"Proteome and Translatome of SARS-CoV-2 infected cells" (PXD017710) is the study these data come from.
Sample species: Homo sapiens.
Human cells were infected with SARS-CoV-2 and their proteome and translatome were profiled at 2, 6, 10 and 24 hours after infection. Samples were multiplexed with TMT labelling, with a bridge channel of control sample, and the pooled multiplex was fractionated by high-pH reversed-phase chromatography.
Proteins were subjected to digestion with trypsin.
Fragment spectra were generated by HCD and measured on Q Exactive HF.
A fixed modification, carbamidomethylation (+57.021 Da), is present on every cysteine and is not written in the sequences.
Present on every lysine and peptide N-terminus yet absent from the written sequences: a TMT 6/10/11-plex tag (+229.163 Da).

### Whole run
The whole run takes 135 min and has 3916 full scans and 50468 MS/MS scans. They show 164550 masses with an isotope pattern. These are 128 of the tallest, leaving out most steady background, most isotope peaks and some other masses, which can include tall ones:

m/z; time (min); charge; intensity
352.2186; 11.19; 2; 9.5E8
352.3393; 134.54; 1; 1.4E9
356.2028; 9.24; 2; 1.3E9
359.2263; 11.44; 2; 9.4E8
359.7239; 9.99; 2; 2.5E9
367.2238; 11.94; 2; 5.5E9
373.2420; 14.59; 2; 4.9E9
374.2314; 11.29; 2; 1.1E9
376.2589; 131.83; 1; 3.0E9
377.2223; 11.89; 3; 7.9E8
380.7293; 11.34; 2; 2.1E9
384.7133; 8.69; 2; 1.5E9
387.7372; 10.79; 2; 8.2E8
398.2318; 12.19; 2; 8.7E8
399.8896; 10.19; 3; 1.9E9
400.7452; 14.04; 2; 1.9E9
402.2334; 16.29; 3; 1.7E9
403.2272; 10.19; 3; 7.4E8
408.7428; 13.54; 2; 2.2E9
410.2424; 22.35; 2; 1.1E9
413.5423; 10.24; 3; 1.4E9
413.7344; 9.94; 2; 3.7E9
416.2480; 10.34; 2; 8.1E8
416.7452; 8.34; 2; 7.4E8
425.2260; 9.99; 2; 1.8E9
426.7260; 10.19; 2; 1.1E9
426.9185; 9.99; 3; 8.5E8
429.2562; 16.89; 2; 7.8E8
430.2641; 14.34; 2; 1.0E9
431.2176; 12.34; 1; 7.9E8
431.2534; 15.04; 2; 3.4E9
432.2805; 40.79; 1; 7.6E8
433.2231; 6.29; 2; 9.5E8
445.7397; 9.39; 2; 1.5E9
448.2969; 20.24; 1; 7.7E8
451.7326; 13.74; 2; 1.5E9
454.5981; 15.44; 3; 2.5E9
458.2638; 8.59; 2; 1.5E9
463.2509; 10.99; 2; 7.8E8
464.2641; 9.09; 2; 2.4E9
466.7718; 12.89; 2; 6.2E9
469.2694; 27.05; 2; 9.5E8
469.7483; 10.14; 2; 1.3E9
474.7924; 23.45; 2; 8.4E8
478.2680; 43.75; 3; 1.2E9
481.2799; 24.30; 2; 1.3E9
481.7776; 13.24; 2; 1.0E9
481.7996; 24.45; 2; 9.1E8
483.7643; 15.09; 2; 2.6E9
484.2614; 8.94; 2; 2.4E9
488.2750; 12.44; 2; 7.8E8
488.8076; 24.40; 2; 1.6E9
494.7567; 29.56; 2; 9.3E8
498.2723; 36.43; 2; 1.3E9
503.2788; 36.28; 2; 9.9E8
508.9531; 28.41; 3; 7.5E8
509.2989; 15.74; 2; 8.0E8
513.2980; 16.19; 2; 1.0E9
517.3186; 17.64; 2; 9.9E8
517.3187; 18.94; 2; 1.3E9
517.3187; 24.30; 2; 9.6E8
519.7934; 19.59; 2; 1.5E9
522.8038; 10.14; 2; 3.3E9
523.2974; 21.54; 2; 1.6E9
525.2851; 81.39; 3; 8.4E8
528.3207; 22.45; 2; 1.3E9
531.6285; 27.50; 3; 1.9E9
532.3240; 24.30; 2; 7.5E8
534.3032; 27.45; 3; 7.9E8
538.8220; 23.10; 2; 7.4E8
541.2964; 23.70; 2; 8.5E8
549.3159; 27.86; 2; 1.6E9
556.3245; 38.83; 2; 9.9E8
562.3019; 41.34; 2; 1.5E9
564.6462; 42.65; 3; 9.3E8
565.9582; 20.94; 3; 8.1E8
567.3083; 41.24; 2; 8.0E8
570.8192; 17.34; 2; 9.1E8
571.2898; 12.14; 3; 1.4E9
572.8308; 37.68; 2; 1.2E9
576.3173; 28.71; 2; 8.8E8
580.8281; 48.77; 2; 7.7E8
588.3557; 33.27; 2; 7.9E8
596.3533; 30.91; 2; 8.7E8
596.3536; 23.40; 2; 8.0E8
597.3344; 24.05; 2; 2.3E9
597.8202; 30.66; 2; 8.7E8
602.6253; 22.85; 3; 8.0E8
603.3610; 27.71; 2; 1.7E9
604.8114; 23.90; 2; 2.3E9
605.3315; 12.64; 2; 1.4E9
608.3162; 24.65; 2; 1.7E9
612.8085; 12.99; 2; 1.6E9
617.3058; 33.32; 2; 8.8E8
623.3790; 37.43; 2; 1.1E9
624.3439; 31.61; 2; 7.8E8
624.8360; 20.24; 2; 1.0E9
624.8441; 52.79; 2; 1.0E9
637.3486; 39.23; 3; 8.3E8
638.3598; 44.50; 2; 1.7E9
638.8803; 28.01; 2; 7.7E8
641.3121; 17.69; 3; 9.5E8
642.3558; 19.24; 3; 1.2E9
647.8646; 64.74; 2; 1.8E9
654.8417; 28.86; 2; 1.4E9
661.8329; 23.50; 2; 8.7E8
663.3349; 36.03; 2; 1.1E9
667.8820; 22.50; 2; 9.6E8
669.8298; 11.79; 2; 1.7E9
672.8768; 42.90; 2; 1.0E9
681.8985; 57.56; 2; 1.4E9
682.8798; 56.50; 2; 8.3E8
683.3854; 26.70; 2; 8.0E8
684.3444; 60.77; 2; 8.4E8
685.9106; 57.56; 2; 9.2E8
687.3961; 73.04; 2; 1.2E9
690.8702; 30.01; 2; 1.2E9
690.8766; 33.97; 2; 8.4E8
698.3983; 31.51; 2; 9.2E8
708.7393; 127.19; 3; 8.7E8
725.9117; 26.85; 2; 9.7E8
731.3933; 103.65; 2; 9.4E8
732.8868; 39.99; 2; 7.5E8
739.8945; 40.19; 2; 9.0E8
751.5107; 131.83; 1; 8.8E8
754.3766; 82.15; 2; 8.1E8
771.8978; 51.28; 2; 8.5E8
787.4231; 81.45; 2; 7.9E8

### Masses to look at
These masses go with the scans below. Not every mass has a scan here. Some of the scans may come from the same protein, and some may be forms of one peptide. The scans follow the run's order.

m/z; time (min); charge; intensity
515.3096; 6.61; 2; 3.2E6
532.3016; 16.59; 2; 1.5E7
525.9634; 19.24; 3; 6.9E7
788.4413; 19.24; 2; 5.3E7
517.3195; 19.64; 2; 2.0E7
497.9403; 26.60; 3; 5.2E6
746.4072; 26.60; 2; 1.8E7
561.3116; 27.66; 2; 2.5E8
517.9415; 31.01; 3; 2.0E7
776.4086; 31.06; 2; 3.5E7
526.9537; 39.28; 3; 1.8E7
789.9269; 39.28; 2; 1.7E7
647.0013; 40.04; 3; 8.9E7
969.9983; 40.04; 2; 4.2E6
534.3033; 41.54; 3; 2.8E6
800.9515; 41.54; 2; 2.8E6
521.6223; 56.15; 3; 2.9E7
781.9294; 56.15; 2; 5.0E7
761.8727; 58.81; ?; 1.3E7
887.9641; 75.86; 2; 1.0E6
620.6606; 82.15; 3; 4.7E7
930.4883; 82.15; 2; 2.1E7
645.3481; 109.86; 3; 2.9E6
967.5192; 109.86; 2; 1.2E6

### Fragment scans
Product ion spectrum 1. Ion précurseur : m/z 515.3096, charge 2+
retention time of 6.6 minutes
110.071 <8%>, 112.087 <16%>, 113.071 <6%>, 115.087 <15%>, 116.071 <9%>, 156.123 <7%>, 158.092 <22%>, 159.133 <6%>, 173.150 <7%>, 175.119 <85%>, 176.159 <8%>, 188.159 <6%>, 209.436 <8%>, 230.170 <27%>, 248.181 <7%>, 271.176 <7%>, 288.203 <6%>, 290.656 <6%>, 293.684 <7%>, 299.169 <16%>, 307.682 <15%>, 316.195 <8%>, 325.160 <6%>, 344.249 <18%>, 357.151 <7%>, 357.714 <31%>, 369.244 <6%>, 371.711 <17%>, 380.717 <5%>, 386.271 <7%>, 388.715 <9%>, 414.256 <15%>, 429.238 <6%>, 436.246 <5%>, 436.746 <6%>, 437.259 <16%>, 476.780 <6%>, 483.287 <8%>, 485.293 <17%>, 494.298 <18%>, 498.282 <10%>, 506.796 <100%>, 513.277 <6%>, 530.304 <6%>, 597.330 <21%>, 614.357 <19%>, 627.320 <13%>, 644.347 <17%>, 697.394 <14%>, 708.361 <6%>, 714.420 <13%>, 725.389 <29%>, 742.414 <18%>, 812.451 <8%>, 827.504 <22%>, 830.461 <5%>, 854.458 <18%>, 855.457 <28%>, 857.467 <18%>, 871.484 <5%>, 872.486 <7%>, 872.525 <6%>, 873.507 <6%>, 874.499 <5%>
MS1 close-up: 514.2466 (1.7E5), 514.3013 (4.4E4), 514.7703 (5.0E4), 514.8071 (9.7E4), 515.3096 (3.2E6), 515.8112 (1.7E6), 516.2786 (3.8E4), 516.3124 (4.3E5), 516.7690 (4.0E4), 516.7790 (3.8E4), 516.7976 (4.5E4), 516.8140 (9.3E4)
Suggested sequence: RGGGGGAIR - 70% or GRGGGGAIR - 5%
Assigned peaks, taking the likeliest candidate: imm R-NH3 (112.087), y1-NH3 (158.092), y1 (175.119), intact tag (230.170), y2-NH3 (271.176), y2 (288.203), b5-NH3++ (299.169), b5++ (307.682), b7++ (371.711), b1 (386.271), b3-NH3 (483.287), prec-NH3++ (506.796), y6-NH3 (513.277), y6 (530.304), b5-NH3 (597.330), b5 (614.357), y8-NH3 (627.320), y8 (644.347), a7 (714.420), b7-NH3 (725.389), b7 (742.414)

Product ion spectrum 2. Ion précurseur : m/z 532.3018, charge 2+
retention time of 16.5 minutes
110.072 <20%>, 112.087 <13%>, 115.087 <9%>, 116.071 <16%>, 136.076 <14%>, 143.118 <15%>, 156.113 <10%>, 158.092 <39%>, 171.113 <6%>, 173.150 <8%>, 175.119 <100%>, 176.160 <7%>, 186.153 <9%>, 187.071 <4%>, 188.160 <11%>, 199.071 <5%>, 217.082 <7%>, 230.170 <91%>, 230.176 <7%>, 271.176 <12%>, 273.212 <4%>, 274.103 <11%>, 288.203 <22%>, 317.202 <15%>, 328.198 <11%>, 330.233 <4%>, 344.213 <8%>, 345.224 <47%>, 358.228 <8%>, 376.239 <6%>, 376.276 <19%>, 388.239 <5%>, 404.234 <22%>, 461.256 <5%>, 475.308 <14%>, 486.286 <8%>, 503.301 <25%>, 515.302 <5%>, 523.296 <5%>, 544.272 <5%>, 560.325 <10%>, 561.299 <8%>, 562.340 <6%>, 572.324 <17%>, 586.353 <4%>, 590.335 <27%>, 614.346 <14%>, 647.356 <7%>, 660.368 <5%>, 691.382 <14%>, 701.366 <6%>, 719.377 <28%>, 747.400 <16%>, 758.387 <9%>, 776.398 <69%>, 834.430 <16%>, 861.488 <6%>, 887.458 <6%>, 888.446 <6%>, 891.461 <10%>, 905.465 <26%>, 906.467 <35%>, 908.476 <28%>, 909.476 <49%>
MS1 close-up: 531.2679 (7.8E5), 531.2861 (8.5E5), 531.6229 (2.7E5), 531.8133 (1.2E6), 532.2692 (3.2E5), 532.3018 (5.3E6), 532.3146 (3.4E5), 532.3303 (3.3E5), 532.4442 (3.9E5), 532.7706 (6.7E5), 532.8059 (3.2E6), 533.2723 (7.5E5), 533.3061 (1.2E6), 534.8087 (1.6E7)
Suggested sequence: SSVSEGIR - 99%
From: Conserved oligomeric Golgi complex subunit 2 (COG2, Q14746)
Assigned peaks: imm R-NH3 (112.087), int(GI-CO) (143.118), y1-NH3 (158.092), int(GI) (171.113), y1 (175.119), int(EG) (187.071), int(SE-H2O) (199.071), int(SE) (217.082), intact tag (230.170), y2-NH3 (271.176), int(SEG) (274.103), y2 (288.203), b1 (317.202), y3-NH3 (328.198), y3 (345.224), a2 (376.239), b2 (404.234), a3 (475.308), b3 (503.301), prec-H2O++ (523.296), y5-NH3 (544.272), y5 (561.299), a4 (562.340), b4-H2O (572.324), b4 (590.335), y6 (660.368), a5 (691.382), b5-H2O (701.366), b5 (719.377), y7 (747.400), b6-H2O (758.387), b6 (776.398)

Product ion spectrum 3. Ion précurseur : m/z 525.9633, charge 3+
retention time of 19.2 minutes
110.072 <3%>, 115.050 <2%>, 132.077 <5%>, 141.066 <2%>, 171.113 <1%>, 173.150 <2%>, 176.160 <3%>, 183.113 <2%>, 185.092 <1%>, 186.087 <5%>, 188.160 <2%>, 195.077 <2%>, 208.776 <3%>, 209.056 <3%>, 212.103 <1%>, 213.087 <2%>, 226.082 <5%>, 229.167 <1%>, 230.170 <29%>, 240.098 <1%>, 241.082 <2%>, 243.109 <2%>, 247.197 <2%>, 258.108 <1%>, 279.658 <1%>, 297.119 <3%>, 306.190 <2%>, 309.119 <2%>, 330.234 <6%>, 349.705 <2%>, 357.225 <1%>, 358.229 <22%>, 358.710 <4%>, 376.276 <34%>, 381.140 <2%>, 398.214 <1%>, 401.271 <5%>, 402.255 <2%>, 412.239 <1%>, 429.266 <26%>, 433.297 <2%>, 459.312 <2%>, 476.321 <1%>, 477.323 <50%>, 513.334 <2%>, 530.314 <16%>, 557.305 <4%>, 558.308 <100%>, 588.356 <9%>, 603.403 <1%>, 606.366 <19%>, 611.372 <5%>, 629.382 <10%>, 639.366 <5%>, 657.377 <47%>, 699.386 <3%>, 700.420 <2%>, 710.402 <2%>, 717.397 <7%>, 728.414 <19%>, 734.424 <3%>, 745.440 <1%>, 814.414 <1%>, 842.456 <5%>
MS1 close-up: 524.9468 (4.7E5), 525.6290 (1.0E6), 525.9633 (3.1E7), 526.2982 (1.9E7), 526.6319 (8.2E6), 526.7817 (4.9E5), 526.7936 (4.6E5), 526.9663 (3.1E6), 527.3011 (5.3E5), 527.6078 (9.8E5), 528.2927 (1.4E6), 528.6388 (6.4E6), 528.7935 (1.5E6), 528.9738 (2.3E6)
Suggested sequence: QAEVANQETK - 99%
From: Non-histone chromosomal protein HMG-14 (HMGN1, P05114)
Assigned peaks: int(VA) (171.113), int(AN) (186.087), intact tag (230.170), int(QE-H2O) (240.098), int(NQ) (243.109), int(QE) (258.108), a1 (330.234), b1 (358.229), y4-H2O++ (358.710), y1 (376.276), a2 (401.271), b2-NH3 (412.239), b2 (429.266), y2-H2O (459.312), y2 (477.323), a3 (530.314), b3 (558.308), y3-H2O (588.356), y3 (606.366), a4 (629.382), b4-H2O (639.366), b4 (657.377), a5 (700.420), b5-H2O (710.402), y4-NH3 (717.397), b5 (728.414), y4 (734.424), b6 (842.456)

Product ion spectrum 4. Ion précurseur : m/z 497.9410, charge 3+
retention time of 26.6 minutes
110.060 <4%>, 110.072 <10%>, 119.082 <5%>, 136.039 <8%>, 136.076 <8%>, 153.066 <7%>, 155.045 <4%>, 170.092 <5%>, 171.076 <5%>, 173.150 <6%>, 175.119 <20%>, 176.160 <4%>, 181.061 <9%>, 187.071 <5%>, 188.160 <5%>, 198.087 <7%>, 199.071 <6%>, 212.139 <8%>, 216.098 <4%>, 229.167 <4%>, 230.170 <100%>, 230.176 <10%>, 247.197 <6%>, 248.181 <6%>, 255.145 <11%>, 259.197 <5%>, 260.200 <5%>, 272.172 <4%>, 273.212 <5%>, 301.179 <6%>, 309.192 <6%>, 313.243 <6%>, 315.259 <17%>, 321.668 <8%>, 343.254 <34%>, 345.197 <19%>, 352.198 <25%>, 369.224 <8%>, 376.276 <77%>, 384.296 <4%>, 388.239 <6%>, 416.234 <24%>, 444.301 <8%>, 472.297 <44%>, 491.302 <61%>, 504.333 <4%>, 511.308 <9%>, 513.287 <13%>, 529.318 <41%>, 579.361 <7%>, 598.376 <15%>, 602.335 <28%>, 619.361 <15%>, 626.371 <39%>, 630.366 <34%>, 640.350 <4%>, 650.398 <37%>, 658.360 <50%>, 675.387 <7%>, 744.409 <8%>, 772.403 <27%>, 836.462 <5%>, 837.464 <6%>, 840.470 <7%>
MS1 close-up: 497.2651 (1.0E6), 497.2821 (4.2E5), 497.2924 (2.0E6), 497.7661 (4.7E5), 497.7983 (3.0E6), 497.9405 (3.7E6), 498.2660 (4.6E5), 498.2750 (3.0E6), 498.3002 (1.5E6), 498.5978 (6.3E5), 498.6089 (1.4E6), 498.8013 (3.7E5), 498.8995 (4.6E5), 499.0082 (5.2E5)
Suggested sequence: LEGENTQDK - 99%
From: Staphylococcal nuclease domain-containing protein 1 (SND1, Q7KZF4)
Assigned peaks: int(EG) (187.071), int(NT-H2O) (198.087), int(NT) (216.098), intact tag (230.170), y3-H2O++ (301.179), a1 (315.259), b1 (343.254), y4-NH3++ (352.198), y1 (376.276), a2 (444.301), b2 (472.297), y2 (491.302), b3-H2O (511.308), b3 (529.318), y3-NH3 (602.335), y3 (619.361), a4 (630.366), b4-H2O (640.350), b4 (658.360), a5 (744.409), b5 (772.403)
Probable second peptide in the scan: DAPLPPR (2+, m/z 497.80): y1 (175.119), y2 (272.172), y3 (369.224), b2 (416.234), b3 (513.287), y5 (579.361), b4 (626.371), y6 (650.398)

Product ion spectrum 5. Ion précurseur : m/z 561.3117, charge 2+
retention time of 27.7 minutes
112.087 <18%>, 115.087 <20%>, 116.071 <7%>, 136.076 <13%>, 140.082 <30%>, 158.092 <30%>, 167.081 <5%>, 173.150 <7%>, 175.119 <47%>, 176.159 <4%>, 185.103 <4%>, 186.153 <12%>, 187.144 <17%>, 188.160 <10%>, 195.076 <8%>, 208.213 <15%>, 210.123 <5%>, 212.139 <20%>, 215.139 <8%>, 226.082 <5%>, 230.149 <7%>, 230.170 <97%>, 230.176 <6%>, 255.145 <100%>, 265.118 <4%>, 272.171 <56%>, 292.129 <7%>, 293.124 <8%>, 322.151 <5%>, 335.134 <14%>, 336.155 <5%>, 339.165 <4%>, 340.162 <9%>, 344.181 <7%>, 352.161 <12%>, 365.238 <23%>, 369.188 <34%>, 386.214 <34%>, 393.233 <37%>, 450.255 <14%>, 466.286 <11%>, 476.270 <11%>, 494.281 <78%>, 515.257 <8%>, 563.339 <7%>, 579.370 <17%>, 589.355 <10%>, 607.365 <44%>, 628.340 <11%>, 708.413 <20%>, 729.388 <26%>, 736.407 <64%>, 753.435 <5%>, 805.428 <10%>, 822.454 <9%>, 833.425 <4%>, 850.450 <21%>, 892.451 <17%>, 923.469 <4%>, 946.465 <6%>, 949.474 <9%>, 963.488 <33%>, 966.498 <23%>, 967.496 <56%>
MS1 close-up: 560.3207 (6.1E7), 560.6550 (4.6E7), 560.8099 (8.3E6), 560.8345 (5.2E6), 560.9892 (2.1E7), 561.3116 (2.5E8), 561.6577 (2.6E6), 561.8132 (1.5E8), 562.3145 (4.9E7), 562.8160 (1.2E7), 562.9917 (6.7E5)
Suggested sequence: YTIENPR - 99%
From: Staphylococcal nuclease domain-containing protein 1 (SND1, Q7KZF4)
Assigned peaks: imm R-NH3 (112.087), imm Y (136.076), y1-NH3 (158.092), y1 (175.119), int(TI-CO) (187.144), int(TI) (215.139), intact tag (230.170), y2-NH3 (255.145), y2 (272.171), int(TIE) (344.181), a1 (365.238), y3-NH3 (369.188), y3 (386.214), b1 (393.233), a2 (466.286), b2-H2O (476.270), b2 (494.281), y4 (515.257), a3 (579.370), b3-H2O (589.355), b3 (607.365), y5 (628.340), a4 (708.413), y6 (729.388), b4 (736.407), a5 (822.454), b5-NH3 (833.425), b5 (850.450)

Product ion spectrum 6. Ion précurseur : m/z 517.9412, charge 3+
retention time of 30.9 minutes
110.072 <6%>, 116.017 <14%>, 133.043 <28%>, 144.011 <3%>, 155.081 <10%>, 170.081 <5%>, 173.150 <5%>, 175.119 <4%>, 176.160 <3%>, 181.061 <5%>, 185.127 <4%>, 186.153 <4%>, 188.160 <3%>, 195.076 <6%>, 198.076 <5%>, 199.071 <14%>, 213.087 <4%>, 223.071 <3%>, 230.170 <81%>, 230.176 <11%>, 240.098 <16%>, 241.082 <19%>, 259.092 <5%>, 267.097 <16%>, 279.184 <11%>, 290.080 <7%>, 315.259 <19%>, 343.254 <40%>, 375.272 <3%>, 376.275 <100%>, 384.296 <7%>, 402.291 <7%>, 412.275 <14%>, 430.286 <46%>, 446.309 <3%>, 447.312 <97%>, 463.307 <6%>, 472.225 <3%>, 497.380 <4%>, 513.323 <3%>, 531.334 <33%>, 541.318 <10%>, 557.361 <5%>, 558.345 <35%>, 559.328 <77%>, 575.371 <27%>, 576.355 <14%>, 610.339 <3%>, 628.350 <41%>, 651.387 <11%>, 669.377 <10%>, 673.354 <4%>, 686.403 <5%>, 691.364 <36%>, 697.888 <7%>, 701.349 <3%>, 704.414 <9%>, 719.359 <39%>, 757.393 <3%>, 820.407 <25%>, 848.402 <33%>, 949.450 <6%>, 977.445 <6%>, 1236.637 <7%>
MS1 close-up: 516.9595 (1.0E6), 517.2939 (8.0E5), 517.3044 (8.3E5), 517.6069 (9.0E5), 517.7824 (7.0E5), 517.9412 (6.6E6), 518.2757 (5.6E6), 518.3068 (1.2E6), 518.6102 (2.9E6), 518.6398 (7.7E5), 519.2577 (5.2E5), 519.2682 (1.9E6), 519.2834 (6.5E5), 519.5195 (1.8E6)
Suggested sequence: LSECEEQAK - 99%
From: Staphylococcal nuclease domain-containing protein 1 (SND1, Q7KZF4)
Assigned peaks: imm C(cam) (133.043), intact tag (230.170), int(EE-H2O) (241.082), int(EE) (259.092), int(EC) (290.080), a1 (315.259), b1 (343.254), y1 (376.275), a2 (402.291), b2-H2O (412.275), b2 (430.286), y2 (447.312), a3 (531.334), b3-H2O (541.318), y3-H2O (557.361), y3-NH3 (558.345), b3 (559.328), y3 (575.371), y4-H2O (686.403), a4 (691.364), b4-H2O (701.349), y4 (704.414), b4 (719.359), a5 (820.407), b5 (848.402), a6 (949.450), b6 (977.445)

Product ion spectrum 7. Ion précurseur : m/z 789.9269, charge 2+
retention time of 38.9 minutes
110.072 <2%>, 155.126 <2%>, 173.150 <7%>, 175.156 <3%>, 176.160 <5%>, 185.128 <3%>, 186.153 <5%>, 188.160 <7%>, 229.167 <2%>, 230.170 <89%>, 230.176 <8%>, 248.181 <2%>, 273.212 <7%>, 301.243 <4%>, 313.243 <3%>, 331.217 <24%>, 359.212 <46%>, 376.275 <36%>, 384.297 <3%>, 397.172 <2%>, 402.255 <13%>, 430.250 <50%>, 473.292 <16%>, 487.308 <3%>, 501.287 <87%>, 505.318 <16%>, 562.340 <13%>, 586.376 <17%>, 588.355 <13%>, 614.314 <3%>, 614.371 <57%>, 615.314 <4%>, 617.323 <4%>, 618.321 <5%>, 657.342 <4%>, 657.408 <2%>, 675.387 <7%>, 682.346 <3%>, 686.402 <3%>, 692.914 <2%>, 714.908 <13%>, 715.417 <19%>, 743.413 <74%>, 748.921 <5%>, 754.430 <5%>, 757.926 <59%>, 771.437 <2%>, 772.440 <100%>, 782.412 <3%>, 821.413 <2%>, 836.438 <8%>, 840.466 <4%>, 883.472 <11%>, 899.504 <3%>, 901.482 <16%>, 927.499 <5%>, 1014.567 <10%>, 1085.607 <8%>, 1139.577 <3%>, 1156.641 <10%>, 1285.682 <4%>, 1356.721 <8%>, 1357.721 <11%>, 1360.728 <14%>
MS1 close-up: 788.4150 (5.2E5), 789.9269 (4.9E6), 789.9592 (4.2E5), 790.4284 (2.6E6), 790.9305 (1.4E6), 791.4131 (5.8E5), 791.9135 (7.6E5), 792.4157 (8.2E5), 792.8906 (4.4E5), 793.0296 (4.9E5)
Suggested sequence: EAALEPSM(ox)EK - 99%
From: Growth hormone-inducible transmembrane protein (GHITM, Q9H3K2)
Assigned peaks: int(AL) (185.128), intact tag (230.170), a1 (331.217), b1 (359.212), y1 (376.275), a2 (402.255), b2 (430.250), a3 (473.292), y2-H2O (487.308), b3 (501.287), y2 (505.318), a4 (586.376), y3-CH4SO (588.355), b4 (614.371), y4-CH4SO (675.387), a5 (715.417), b5 (743.413), prec-CH4SO++ (757.926), y5-CH4SO (772.440), y5 (836.438), b6 (840.466), a7 (899.504), y6-CH4SO (901.482), b7 (927.499), y7-CH4SO (1014.567), y8-CH4SO (1085.607), b9-CH4SO (1139.577), y9-CH4SO (1156.641)

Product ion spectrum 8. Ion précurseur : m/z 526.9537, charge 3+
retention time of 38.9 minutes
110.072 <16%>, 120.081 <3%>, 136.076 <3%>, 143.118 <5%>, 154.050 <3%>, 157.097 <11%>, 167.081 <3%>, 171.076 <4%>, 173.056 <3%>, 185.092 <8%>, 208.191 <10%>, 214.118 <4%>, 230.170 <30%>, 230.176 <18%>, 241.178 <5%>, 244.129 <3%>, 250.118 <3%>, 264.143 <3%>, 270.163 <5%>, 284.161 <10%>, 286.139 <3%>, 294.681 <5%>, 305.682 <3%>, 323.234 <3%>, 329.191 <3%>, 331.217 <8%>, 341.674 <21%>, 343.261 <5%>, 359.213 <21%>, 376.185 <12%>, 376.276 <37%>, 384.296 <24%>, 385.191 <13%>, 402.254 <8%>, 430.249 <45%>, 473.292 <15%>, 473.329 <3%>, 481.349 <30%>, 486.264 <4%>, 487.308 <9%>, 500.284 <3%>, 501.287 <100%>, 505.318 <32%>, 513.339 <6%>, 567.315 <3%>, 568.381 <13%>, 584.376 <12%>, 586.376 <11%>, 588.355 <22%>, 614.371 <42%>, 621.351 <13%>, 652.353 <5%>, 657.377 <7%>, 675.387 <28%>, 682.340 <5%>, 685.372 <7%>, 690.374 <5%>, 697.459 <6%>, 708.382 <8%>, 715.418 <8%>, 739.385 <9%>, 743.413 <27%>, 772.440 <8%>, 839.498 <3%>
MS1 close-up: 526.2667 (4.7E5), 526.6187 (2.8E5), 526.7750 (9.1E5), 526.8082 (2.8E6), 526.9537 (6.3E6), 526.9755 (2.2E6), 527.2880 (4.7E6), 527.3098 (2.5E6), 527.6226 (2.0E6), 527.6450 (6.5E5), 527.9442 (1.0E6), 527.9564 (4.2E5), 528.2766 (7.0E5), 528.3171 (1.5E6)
The same neutral mass as scan 7, at another charge and at about the same time. Recurring here: scan 7's b1, b2, b3, b4, b5, y1 and y2.
Suggested sequence: EAALEPSM(ox)EK - 99%
From: Growth hormone-inducible transmembrane protein (GHITM, Q9H3K2)
Assigned peaks: int(PS-CO) (157.097), int(PS-H2O) (167.081), int(PS) (185.092), intact tag (230.170), a1 (331.217), b1 (359.213), y1 (376.276), a2 (402.254), b2 (430.249), a3 (473.292), y2-H2O (487.308), b3 (501.287), y2 (505.318), a4 (586.376), y3-CH4SO (588.355), b4 (614.371), y3 (652.353), y4-CH4SO (675.387), a5 (715.418), y4 (739.385), b5 (743.413), y5-CH4SO (772.440)

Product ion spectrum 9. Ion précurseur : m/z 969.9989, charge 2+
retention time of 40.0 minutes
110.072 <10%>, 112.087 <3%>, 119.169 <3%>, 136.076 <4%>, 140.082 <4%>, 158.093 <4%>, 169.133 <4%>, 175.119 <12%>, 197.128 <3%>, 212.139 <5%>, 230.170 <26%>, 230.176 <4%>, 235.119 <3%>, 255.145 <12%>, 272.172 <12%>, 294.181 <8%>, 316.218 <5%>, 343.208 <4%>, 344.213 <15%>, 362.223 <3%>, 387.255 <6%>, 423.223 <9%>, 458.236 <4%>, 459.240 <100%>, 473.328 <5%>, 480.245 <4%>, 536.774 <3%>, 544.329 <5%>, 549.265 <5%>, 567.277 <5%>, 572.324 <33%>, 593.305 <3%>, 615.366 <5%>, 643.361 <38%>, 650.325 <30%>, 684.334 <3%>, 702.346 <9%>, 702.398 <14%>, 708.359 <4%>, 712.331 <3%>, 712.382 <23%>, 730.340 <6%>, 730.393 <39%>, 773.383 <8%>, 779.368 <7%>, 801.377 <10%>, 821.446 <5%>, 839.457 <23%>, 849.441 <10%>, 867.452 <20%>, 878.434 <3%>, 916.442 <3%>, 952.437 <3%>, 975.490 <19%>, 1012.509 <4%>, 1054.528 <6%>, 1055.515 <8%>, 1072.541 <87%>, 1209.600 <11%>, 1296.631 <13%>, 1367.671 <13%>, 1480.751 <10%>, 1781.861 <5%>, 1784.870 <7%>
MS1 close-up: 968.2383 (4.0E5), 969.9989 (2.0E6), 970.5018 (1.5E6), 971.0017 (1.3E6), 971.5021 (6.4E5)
Suggested sequence: NDIASHPPVEGSYAPR - 99%
From: Staphylococcal nuclease domain-containing protein 1 (SND1, Q7KZF4)
Assigned peaks: imm H (110.072), imm R-NH3 (112.087), imm Y (136.076), y1-NH3 (158.093), int(PV-CO) (169.133), y1 (175.119), int(PV) (197.128), intact tag (230.170), int(HP) (235.119), y2-NH3 (255.145), y2 (272.172), int(PPV) (294.181), a1 (316.218), y3 (343.208), b1 (344.213), int(PPVE) (423.223), b2 (459.240), int(PPVEG) (480.245), y10++ (536.774), a3 (544.329), int(PPVEGS) (567.277), b3 (572.324), y5 (593.305), a4 (615.366), b4 (643.361), y6 (650.325), y13++ (684.334), a5 (702.398), b12-H2O++ (708.359), b5-H2O (712.382), b5 (730.393), y7 (779.368), a6 (839.457), b6-H2O (849.441), b6 (867.452), y8 (878.434), y9 (975.490), y10-H2O (1054.528), y10-NH3 (1055.515), y10 (1072.541), y11 (1209.600), y12 (1296.631), y13 (1367.671), y14 (1480.751)

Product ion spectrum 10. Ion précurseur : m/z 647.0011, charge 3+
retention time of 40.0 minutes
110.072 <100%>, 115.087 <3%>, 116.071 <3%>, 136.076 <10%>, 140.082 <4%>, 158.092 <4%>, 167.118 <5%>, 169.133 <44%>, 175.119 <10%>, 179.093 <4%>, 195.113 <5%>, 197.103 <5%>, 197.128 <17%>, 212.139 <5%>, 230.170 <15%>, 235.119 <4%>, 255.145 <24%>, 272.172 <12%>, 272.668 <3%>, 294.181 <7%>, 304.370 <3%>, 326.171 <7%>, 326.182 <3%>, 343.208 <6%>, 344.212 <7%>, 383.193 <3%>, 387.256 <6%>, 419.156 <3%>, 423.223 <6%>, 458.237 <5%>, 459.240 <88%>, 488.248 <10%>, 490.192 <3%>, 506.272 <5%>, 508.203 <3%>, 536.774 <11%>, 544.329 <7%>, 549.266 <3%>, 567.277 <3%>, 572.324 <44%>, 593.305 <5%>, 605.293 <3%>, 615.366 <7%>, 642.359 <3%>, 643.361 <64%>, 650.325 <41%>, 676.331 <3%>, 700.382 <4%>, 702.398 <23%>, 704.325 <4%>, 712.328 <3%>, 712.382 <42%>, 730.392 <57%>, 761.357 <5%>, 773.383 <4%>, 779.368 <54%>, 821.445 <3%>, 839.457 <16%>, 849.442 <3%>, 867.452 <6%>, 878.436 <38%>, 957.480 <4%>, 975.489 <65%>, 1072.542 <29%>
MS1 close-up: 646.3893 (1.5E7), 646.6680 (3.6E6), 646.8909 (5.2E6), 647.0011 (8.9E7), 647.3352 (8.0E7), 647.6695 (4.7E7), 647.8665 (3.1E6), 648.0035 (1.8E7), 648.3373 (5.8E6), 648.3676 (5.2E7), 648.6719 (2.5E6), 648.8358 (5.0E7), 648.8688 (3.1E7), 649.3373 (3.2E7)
The same neutral mass as scan 9, in a different charge state and at about the same time. The peaks in common include scan 9's y3, y5, y6, y7, y8, y9, y10 and y10++.
Suggested sequence: NDIASHPPVEGSYAPR - 99%
From: Staphylococcal nuclease domain-containing protein 1 (SND1, Q7KZF4)
Assigned peaks: imm H (110.072), imm Y (136.076), y1-NH3 (158.092), int(PP-CO) (167.118), int(PV-CO) (169.133), y1 (175.119), int(PP) (195.113), int(PV) (197.128), intact tag (230.170), int(HP) (235.119), y2-NH3 (255.145), y2 (272.172), int(PPV) (294.181), int(PVE) (326.171), y3-NH3 (326.182), y3 (343.208), b1 (344.212), int(PVEG) (383.193), int(PPVE) (423.223), b2 (459.240), y9++ (488.248), y4 (506.272), y10++ (536.774), a3 (544.329), int(PPVEGS) (567.277), b3 (572.324), y5 (593.305), a4 (615.366), b4 (643.361), y6 (650.325), a5 (702.398), b5-H2O (712.382), b5 (730.392), y7-H2O (761.357), y7 (779.368), a6 (839.457), b6-H2O (849.442), b6 (867.452), y8 (878.436), y9-H2O (957.480), y9 (975.489), y10 (1072.542)

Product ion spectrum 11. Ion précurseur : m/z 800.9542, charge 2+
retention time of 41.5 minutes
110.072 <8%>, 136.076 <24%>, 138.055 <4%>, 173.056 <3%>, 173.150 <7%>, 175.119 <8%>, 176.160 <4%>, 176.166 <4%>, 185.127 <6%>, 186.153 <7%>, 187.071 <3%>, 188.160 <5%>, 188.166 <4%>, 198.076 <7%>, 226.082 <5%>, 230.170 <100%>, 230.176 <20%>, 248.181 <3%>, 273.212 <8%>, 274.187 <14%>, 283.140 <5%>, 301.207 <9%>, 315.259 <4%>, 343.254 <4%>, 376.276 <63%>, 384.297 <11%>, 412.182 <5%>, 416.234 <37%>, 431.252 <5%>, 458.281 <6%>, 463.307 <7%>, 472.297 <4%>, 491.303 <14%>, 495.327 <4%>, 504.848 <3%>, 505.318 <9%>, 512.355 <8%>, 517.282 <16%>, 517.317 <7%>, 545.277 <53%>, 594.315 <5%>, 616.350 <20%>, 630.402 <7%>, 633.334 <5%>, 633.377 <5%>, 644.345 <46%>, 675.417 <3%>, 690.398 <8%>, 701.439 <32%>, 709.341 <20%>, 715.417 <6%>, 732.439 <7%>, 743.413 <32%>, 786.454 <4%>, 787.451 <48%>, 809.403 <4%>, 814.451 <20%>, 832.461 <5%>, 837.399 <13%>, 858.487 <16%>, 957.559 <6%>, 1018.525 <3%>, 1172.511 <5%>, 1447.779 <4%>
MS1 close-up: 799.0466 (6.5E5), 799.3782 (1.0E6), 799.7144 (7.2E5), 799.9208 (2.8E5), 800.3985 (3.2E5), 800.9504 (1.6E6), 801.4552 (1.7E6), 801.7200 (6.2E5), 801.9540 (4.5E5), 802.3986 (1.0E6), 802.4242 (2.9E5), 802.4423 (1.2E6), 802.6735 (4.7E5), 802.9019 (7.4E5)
Suggested sequence: ADEVVAPGQEK - 99%
From: Probable ATP-dependent RNA helicase DHX37 (DHX37, Q8IY37)
Assigned peaks: intact tag (230.170), a1 (273.212), int(PGQ) (283.140), b1 (301.207), y1 (376.276), int(PGQE) (412.182), b2 (416.234), y2 (505.318), a3 (517.282), b3 (545.277), y3-NH3 (616.350), y3 (633.377), b4 (644.345), y4 (690.398), a5 (715.417), b5 (743.413), a6 (786.454), y5 (787.451), b6 (814.451), y6 (858.487), y7 (957.559)

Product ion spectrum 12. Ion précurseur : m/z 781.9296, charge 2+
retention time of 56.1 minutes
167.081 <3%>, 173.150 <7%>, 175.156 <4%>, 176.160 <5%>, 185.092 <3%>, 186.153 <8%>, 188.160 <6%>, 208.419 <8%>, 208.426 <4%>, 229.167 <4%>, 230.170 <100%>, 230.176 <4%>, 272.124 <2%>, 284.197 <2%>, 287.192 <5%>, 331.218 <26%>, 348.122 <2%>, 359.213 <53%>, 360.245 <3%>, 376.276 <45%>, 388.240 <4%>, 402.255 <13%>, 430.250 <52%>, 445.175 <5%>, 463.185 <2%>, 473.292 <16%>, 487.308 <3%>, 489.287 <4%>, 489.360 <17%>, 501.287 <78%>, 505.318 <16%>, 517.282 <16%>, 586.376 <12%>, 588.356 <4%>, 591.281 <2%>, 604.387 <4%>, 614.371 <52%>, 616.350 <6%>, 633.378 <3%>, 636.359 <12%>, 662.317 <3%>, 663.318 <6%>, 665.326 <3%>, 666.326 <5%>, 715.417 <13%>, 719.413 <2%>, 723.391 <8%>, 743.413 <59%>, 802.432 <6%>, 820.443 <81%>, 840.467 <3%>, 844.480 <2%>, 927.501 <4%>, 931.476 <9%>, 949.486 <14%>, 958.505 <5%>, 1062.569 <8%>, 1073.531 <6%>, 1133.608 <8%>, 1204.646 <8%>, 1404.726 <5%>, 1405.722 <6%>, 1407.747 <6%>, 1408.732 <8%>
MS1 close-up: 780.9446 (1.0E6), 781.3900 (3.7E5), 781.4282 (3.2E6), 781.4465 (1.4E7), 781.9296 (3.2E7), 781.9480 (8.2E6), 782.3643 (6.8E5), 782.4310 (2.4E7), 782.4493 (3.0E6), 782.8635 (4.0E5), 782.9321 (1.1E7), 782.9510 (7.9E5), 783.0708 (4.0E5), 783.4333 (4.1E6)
Against scan 7, this peptide measures about 15.99 Da lighter. Recurring here: that scan's b2, b3, b4, b5, b6, b7, y1 and y2. Moved by the same mass: that scan's y5 to 820.443.
Suggested sequence: EAALEPSMEK - 99%
From: Growth hormone-inducible transmembrane protein (GHITM, Q9H3K2)
Assigned peaks: int(PS-H2O) (167.081), int(PS) (185.092), intact tag (230.170), a1 (331.218), int(SME) (348.122), b1 (359.213), y1 (376.276), a2 (402.255), b2 (430.250), int(EPSM) (445.175), a3 (473.292), y2-H2O (487.308), b3 (501.287), y2 (505.318), a4 (586.376), b4 (614.371), y3 (636.359), a5 (715.417), y4 (723.391), b5 (743.413), y5-H2O (802.432), y5 (820.443), b6 (840.467), b7 (927.501), y6-H2O (931.476), y6 (949.486), y7 (1062.569), y8 (1133.608), y9 (1204.646)

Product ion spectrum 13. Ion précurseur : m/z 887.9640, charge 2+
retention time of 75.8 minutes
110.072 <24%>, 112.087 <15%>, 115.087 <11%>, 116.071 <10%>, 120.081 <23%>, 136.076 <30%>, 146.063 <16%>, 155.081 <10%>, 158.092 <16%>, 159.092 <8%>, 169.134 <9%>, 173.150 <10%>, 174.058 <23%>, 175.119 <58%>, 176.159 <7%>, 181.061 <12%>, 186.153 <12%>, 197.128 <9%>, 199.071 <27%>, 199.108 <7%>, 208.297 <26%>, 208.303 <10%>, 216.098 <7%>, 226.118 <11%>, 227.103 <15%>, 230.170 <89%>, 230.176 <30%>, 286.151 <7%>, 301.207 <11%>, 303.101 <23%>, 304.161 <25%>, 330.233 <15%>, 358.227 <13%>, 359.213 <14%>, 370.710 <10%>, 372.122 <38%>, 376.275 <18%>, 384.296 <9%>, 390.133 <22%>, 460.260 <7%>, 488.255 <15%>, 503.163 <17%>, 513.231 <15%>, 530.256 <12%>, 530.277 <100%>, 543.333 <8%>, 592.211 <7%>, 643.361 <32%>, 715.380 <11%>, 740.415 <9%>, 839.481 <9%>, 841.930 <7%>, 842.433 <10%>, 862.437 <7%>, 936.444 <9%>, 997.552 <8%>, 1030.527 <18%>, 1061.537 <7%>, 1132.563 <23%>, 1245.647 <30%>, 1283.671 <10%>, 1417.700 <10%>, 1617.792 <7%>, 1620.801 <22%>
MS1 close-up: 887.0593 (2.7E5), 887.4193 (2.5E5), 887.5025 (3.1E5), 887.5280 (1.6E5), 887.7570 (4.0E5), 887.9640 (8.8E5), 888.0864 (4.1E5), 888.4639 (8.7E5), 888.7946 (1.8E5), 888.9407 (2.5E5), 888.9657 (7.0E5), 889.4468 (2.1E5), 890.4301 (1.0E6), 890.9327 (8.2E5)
Suggested sequence: QGDLPVASFTPEER - 99%
From: EPM2A-interacting protein 1 (EPM2AIP1, Q7L775)
Assigned peaks: imm R-NH3 (112.087), imm F (120.081), y1-NH3 (158.092), y1 (175.119), intact tag (230.170), y2-H2O (286.151), y2 (304.161), a1 (330.233), b1 (358.227), y4-NH3 (513.231), y4 (530.256), b3 (530.277), b4 (643.361), b5 (740.415), b6 (839.481), y8 (936.444), b8 (997.552), y10 (1132.563), y13 (1417.700)

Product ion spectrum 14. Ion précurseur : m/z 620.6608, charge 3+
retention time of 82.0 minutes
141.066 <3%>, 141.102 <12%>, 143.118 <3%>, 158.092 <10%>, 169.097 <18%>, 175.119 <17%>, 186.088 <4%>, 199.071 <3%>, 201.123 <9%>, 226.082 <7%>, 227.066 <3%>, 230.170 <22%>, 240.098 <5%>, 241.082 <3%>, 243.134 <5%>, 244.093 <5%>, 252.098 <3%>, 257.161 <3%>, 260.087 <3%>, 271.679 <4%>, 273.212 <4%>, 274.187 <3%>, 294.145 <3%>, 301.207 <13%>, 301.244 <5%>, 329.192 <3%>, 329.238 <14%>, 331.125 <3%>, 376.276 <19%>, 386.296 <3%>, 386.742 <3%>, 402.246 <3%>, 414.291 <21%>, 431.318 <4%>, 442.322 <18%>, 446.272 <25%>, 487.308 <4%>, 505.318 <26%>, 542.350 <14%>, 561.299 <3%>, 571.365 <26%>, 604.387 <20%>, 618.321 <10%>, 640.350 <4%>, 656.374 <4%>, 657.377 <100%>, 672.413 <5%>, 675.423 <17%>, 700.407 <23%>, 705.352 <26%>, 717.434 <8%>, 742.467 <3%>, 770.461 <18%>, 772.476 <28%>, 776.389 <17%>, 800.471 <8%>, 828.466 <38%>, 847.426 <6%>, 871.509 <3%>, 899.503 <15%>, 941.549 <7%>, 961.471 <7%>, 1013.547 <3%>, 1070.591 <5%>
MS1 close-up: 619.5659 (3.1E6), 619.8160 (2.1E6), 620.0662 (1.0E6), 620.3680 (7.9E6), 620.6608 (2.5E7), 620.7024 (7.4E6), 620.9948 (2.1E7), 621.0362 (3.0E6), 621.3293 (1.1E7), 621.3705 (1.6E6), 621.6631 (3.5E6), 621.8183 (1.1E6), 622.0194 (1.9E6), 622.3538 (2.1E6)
Suggested sequence: ALQDLENAASGDATVR - 99%
From: Regulation of nuclear pre-mRNA domain-containing protein 1B (RPRD1B, Q9NQG5)
Assigned peaks: y1-NH3 (158.092), y1 (175.119), int(NA) (186.088), int(TV) (201.123), intact tag (230.170), int(LE) (243.134), int(QD) (244.093), y2-NH3 (257.161), int(SGD) (260.087), a1 (273.212), y2 (274.187), b1 (301.207), int(ASGD) (331.125), a2 (386.296), b2 (414.291), y4 (446.272), b3 (542.350), y5 (561.299), y6 (618.321), b4-NH3 (640.350), b4 (657.377), y7 (705.352), a5 (742.467), b5 (770.461), y8 (776.389), y9 (847.426), a6 (871.509), b6 (899.503), y10 (961.471), b7 (1013.547)

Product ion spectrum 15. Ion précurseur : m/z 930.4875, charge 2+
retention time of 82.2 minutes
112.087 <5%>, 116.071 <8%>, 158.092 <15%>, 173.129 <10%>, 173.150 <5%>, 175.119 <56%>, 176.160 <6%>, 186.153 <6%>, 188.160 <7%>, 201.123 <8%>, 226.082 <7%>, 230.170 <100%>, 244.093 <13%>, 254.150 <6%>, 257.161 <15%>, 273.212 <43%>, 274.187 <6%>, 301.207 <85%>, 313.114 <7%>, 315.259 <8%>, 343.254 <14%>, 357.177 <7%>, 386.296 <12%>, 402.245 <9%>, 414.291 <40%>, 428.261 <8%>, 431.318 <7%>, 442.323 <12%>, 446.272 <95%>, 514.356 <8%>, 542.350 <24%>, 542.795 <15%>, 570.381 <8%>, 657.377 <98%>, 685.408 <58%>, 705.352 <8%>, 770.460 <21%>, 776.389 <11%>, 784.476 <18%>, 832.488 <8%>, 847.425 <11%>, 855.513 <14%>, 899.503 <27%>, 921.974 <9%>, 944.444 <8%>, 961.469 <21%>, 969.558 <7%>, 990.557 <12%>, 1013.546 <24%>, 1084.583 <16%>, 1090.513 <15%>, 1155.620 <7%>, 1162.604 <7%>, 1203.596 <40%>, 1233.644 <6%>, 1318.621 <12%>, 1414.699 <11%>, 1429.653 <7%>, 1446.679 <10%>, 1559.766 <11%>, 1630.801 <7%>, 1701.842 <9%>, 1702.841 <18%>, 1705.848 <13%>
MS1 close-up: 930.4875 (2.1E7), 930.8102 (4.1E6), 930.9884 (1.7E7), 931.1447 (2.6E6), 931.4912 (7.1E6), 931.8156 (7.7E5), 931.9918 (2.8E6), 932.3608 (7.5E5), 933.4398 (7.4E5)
The same neutral mass as scan 14, at another charge and at about the same time. Recurring here: that scan's b7, y1, y2, y4, y7, y8, y9 and y10.
Suggested sequence: ALQDLENAASGDATVR - 99%
From: Regulation of nuclear pre-mRNA domain-containing protein 1B (RPRD1B, Q9NQG5)
Assigned peaks: imm R-NH3 (112.087), y1-NH3 (158.092), int(TV-CO) (173.129), y1 (175.119), int(TV) (201.123), intact tag (230.170), int(QD) (244.093), y2-NH3 (257.161), a1 (273.212), y2 (274.187), b1 (301.207), int(LQD) (357.177), a2 (386.296), b2 (414.291), y4-H2O (428.261), y4 (446.272), a3 (514.356), b3 (542.350), b4 (657.377), y7 (705.352), b5 (770.460), y8 (776.389), y9 (847.425), b6 (899.503), prec-NH3++ (921.974), y10-NH3 (944.444), y10 (961.469), b7 (1013.546), b8 (1084.583), y11 (1090.513), b9 (1155.620), y12 (1203.596), y13 (1318.621), b12 (1414.699), y14-NH3 (1429.653), y14 (1446.679), y15 (1559.766)

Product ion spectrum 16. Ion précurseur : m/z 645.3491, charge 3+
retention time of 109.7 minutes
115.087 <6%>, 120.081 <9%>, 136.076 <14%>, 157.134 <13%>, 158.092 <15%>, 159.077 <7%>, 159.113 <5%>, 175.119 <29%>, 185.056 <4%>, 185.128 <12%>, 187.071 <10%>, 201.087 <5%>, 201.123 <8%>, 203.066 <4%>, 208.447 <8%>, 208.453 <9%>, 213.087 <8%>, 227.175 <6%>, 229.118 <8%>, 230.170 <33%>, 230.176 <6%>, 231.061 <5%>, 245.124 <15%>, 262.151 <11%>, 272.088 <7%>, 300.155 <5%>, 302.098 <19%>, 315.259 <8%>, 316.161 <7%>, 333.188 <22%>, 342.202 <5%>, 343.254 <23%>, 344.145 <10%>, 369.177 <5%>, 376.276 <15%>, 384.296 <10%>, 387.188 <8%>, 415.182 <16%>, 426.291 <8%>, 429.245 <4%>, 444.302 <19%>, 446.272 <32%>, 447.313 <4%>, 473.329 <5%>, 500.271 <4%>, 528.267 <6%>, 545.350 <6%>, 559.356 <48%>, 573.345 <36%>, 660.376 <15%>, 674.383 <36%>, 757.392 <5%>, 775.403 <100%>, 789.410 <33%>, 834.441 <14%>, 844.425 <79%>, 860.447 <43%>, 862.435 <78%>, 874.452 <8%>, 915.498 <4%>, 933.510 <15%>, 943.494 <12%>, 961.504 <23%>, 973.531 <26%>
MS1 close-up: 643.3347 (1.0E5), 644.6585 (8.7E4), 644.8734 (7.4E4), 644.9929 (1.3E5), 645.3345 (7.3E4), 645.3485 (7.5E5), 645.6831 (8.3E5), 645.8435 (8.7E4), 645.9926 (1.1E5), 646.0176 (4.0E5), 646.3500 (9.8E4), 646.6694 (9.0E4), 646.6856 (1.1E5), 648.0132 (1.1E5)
Suggested sequence: LTESDSVLADDILASR - 99%
From: Serine/threonine-protein kinase LMTK2 (LMTK2, Q8IWU2)
Assigned peaks: int(LA-CO) (157.134), y1-NH3 (158.092), int(AS) (159.077), y1 (175.119), int(SD-H2O) (185.056), int(LA) (185.128), int(AD) (187.071), int(DI-CO) (201.123), int(SD) (203.066), int(IL) (227.175), int(DI) (229.118), intact tag (230.170), int(DD) (231.061), y2-NH3 (245.124), y2 (262.151), int(LAD) (300.155), int(ADD) (302.098), a1 (315.259), y3-NH3 (316.161), y3 (333.188), int(DIL) (342.202), b1 (343.254), int(DDI) (344.145), int(LADD) (415.182), b2-H2O (426.291), y4-NH3 (429.245), b2 (444.302), y4 (446.272), a3 (545.350), y5 (559.356), b3 (573.345), b4 (660.376), y6 (674.383), b5-H2O (757.392), b5 (775.403), y7 (789.410), a6 (834.441), b6-H2O (844.425), y8 (860.447), b6 (862.435), a7 (933.510), b7-H2O (943.494), b7 (961.504), y9 (973.531)

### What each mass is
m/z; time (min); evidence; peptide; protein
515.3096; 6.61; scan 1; RGGGGGAIR (uncertain); -
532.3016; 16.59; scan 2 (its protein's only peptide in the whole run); SSVSEGIR; COG2 (rests on one peptide)
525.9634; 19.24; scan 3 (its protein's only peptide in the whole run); QAEVANQETK; HMGN1 (rests on one peptide)
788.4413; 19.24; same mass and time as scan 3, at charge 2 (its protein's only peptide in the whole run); QAEVANQETK; HMGN1 (rests on one peptide)
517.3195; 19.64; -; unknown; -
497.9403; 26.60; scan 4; LEGENTQDK; SND1
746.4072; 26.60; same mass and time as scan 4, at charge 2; LEGENTQDK; SND1
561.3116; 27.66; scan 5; YTIENPR; SND1
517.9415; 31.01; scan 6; LSECEEQAK; SND1
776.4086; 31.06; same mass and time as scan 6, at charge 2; LSECEEQAK; SND1
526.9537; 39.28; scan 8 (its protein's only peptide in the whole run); EAALEPSM(ox)EK; GHITM (rests on one peptide)
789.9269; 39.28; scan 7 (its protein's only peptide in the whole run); EAALEPSM(ox)EK; GHITM (rests on one peptide)
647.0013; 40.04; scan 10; NDIASHPPVEGSYAPR; SND1
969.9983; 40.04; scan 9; NDIASHPPVEGSYAPR; SND1
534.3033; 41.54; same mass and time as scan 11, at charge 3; ADEVVAPGQEK; DHX37
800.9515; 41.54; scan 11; ADEVVAPGQEK; DHX37
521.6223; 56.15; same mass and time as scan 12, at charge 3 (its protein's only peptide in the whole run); EAALEPSMEK; GHITM (rests on one peptide)
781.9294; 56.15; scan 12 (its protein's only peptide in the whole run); EAALEPSMEK; GHITM (rests on one peptide)
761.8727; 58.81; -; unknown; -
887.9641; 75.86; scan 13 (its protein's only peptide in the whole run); QGDLPVASFTPEER; EPM2AIP1 (rests on one peptide)
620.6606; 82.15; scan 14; ALQDLENAASGDATVR; RPRD1B
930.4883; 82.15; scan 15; ALQDLENAASGDATVR; RPRD1B
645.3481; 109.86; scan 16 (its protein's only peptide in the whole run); LTESDSVLADDILASR; LMTK2 (rests on one peptide)
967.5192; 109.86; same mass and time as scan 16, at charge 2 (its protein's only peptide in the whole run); LTESDSVLADDILASR; LMTK2 (rests on one peptide)

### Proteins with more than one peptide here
- Scans 4, 5, 6, 9 and 10: 4 peptides of Staphylococcal nuclease domain-containing protein 1 (SND1, Q7KZF4). These scans cover residues 149-157, 178-184, 378-386 and 716-731 of its 910 residues.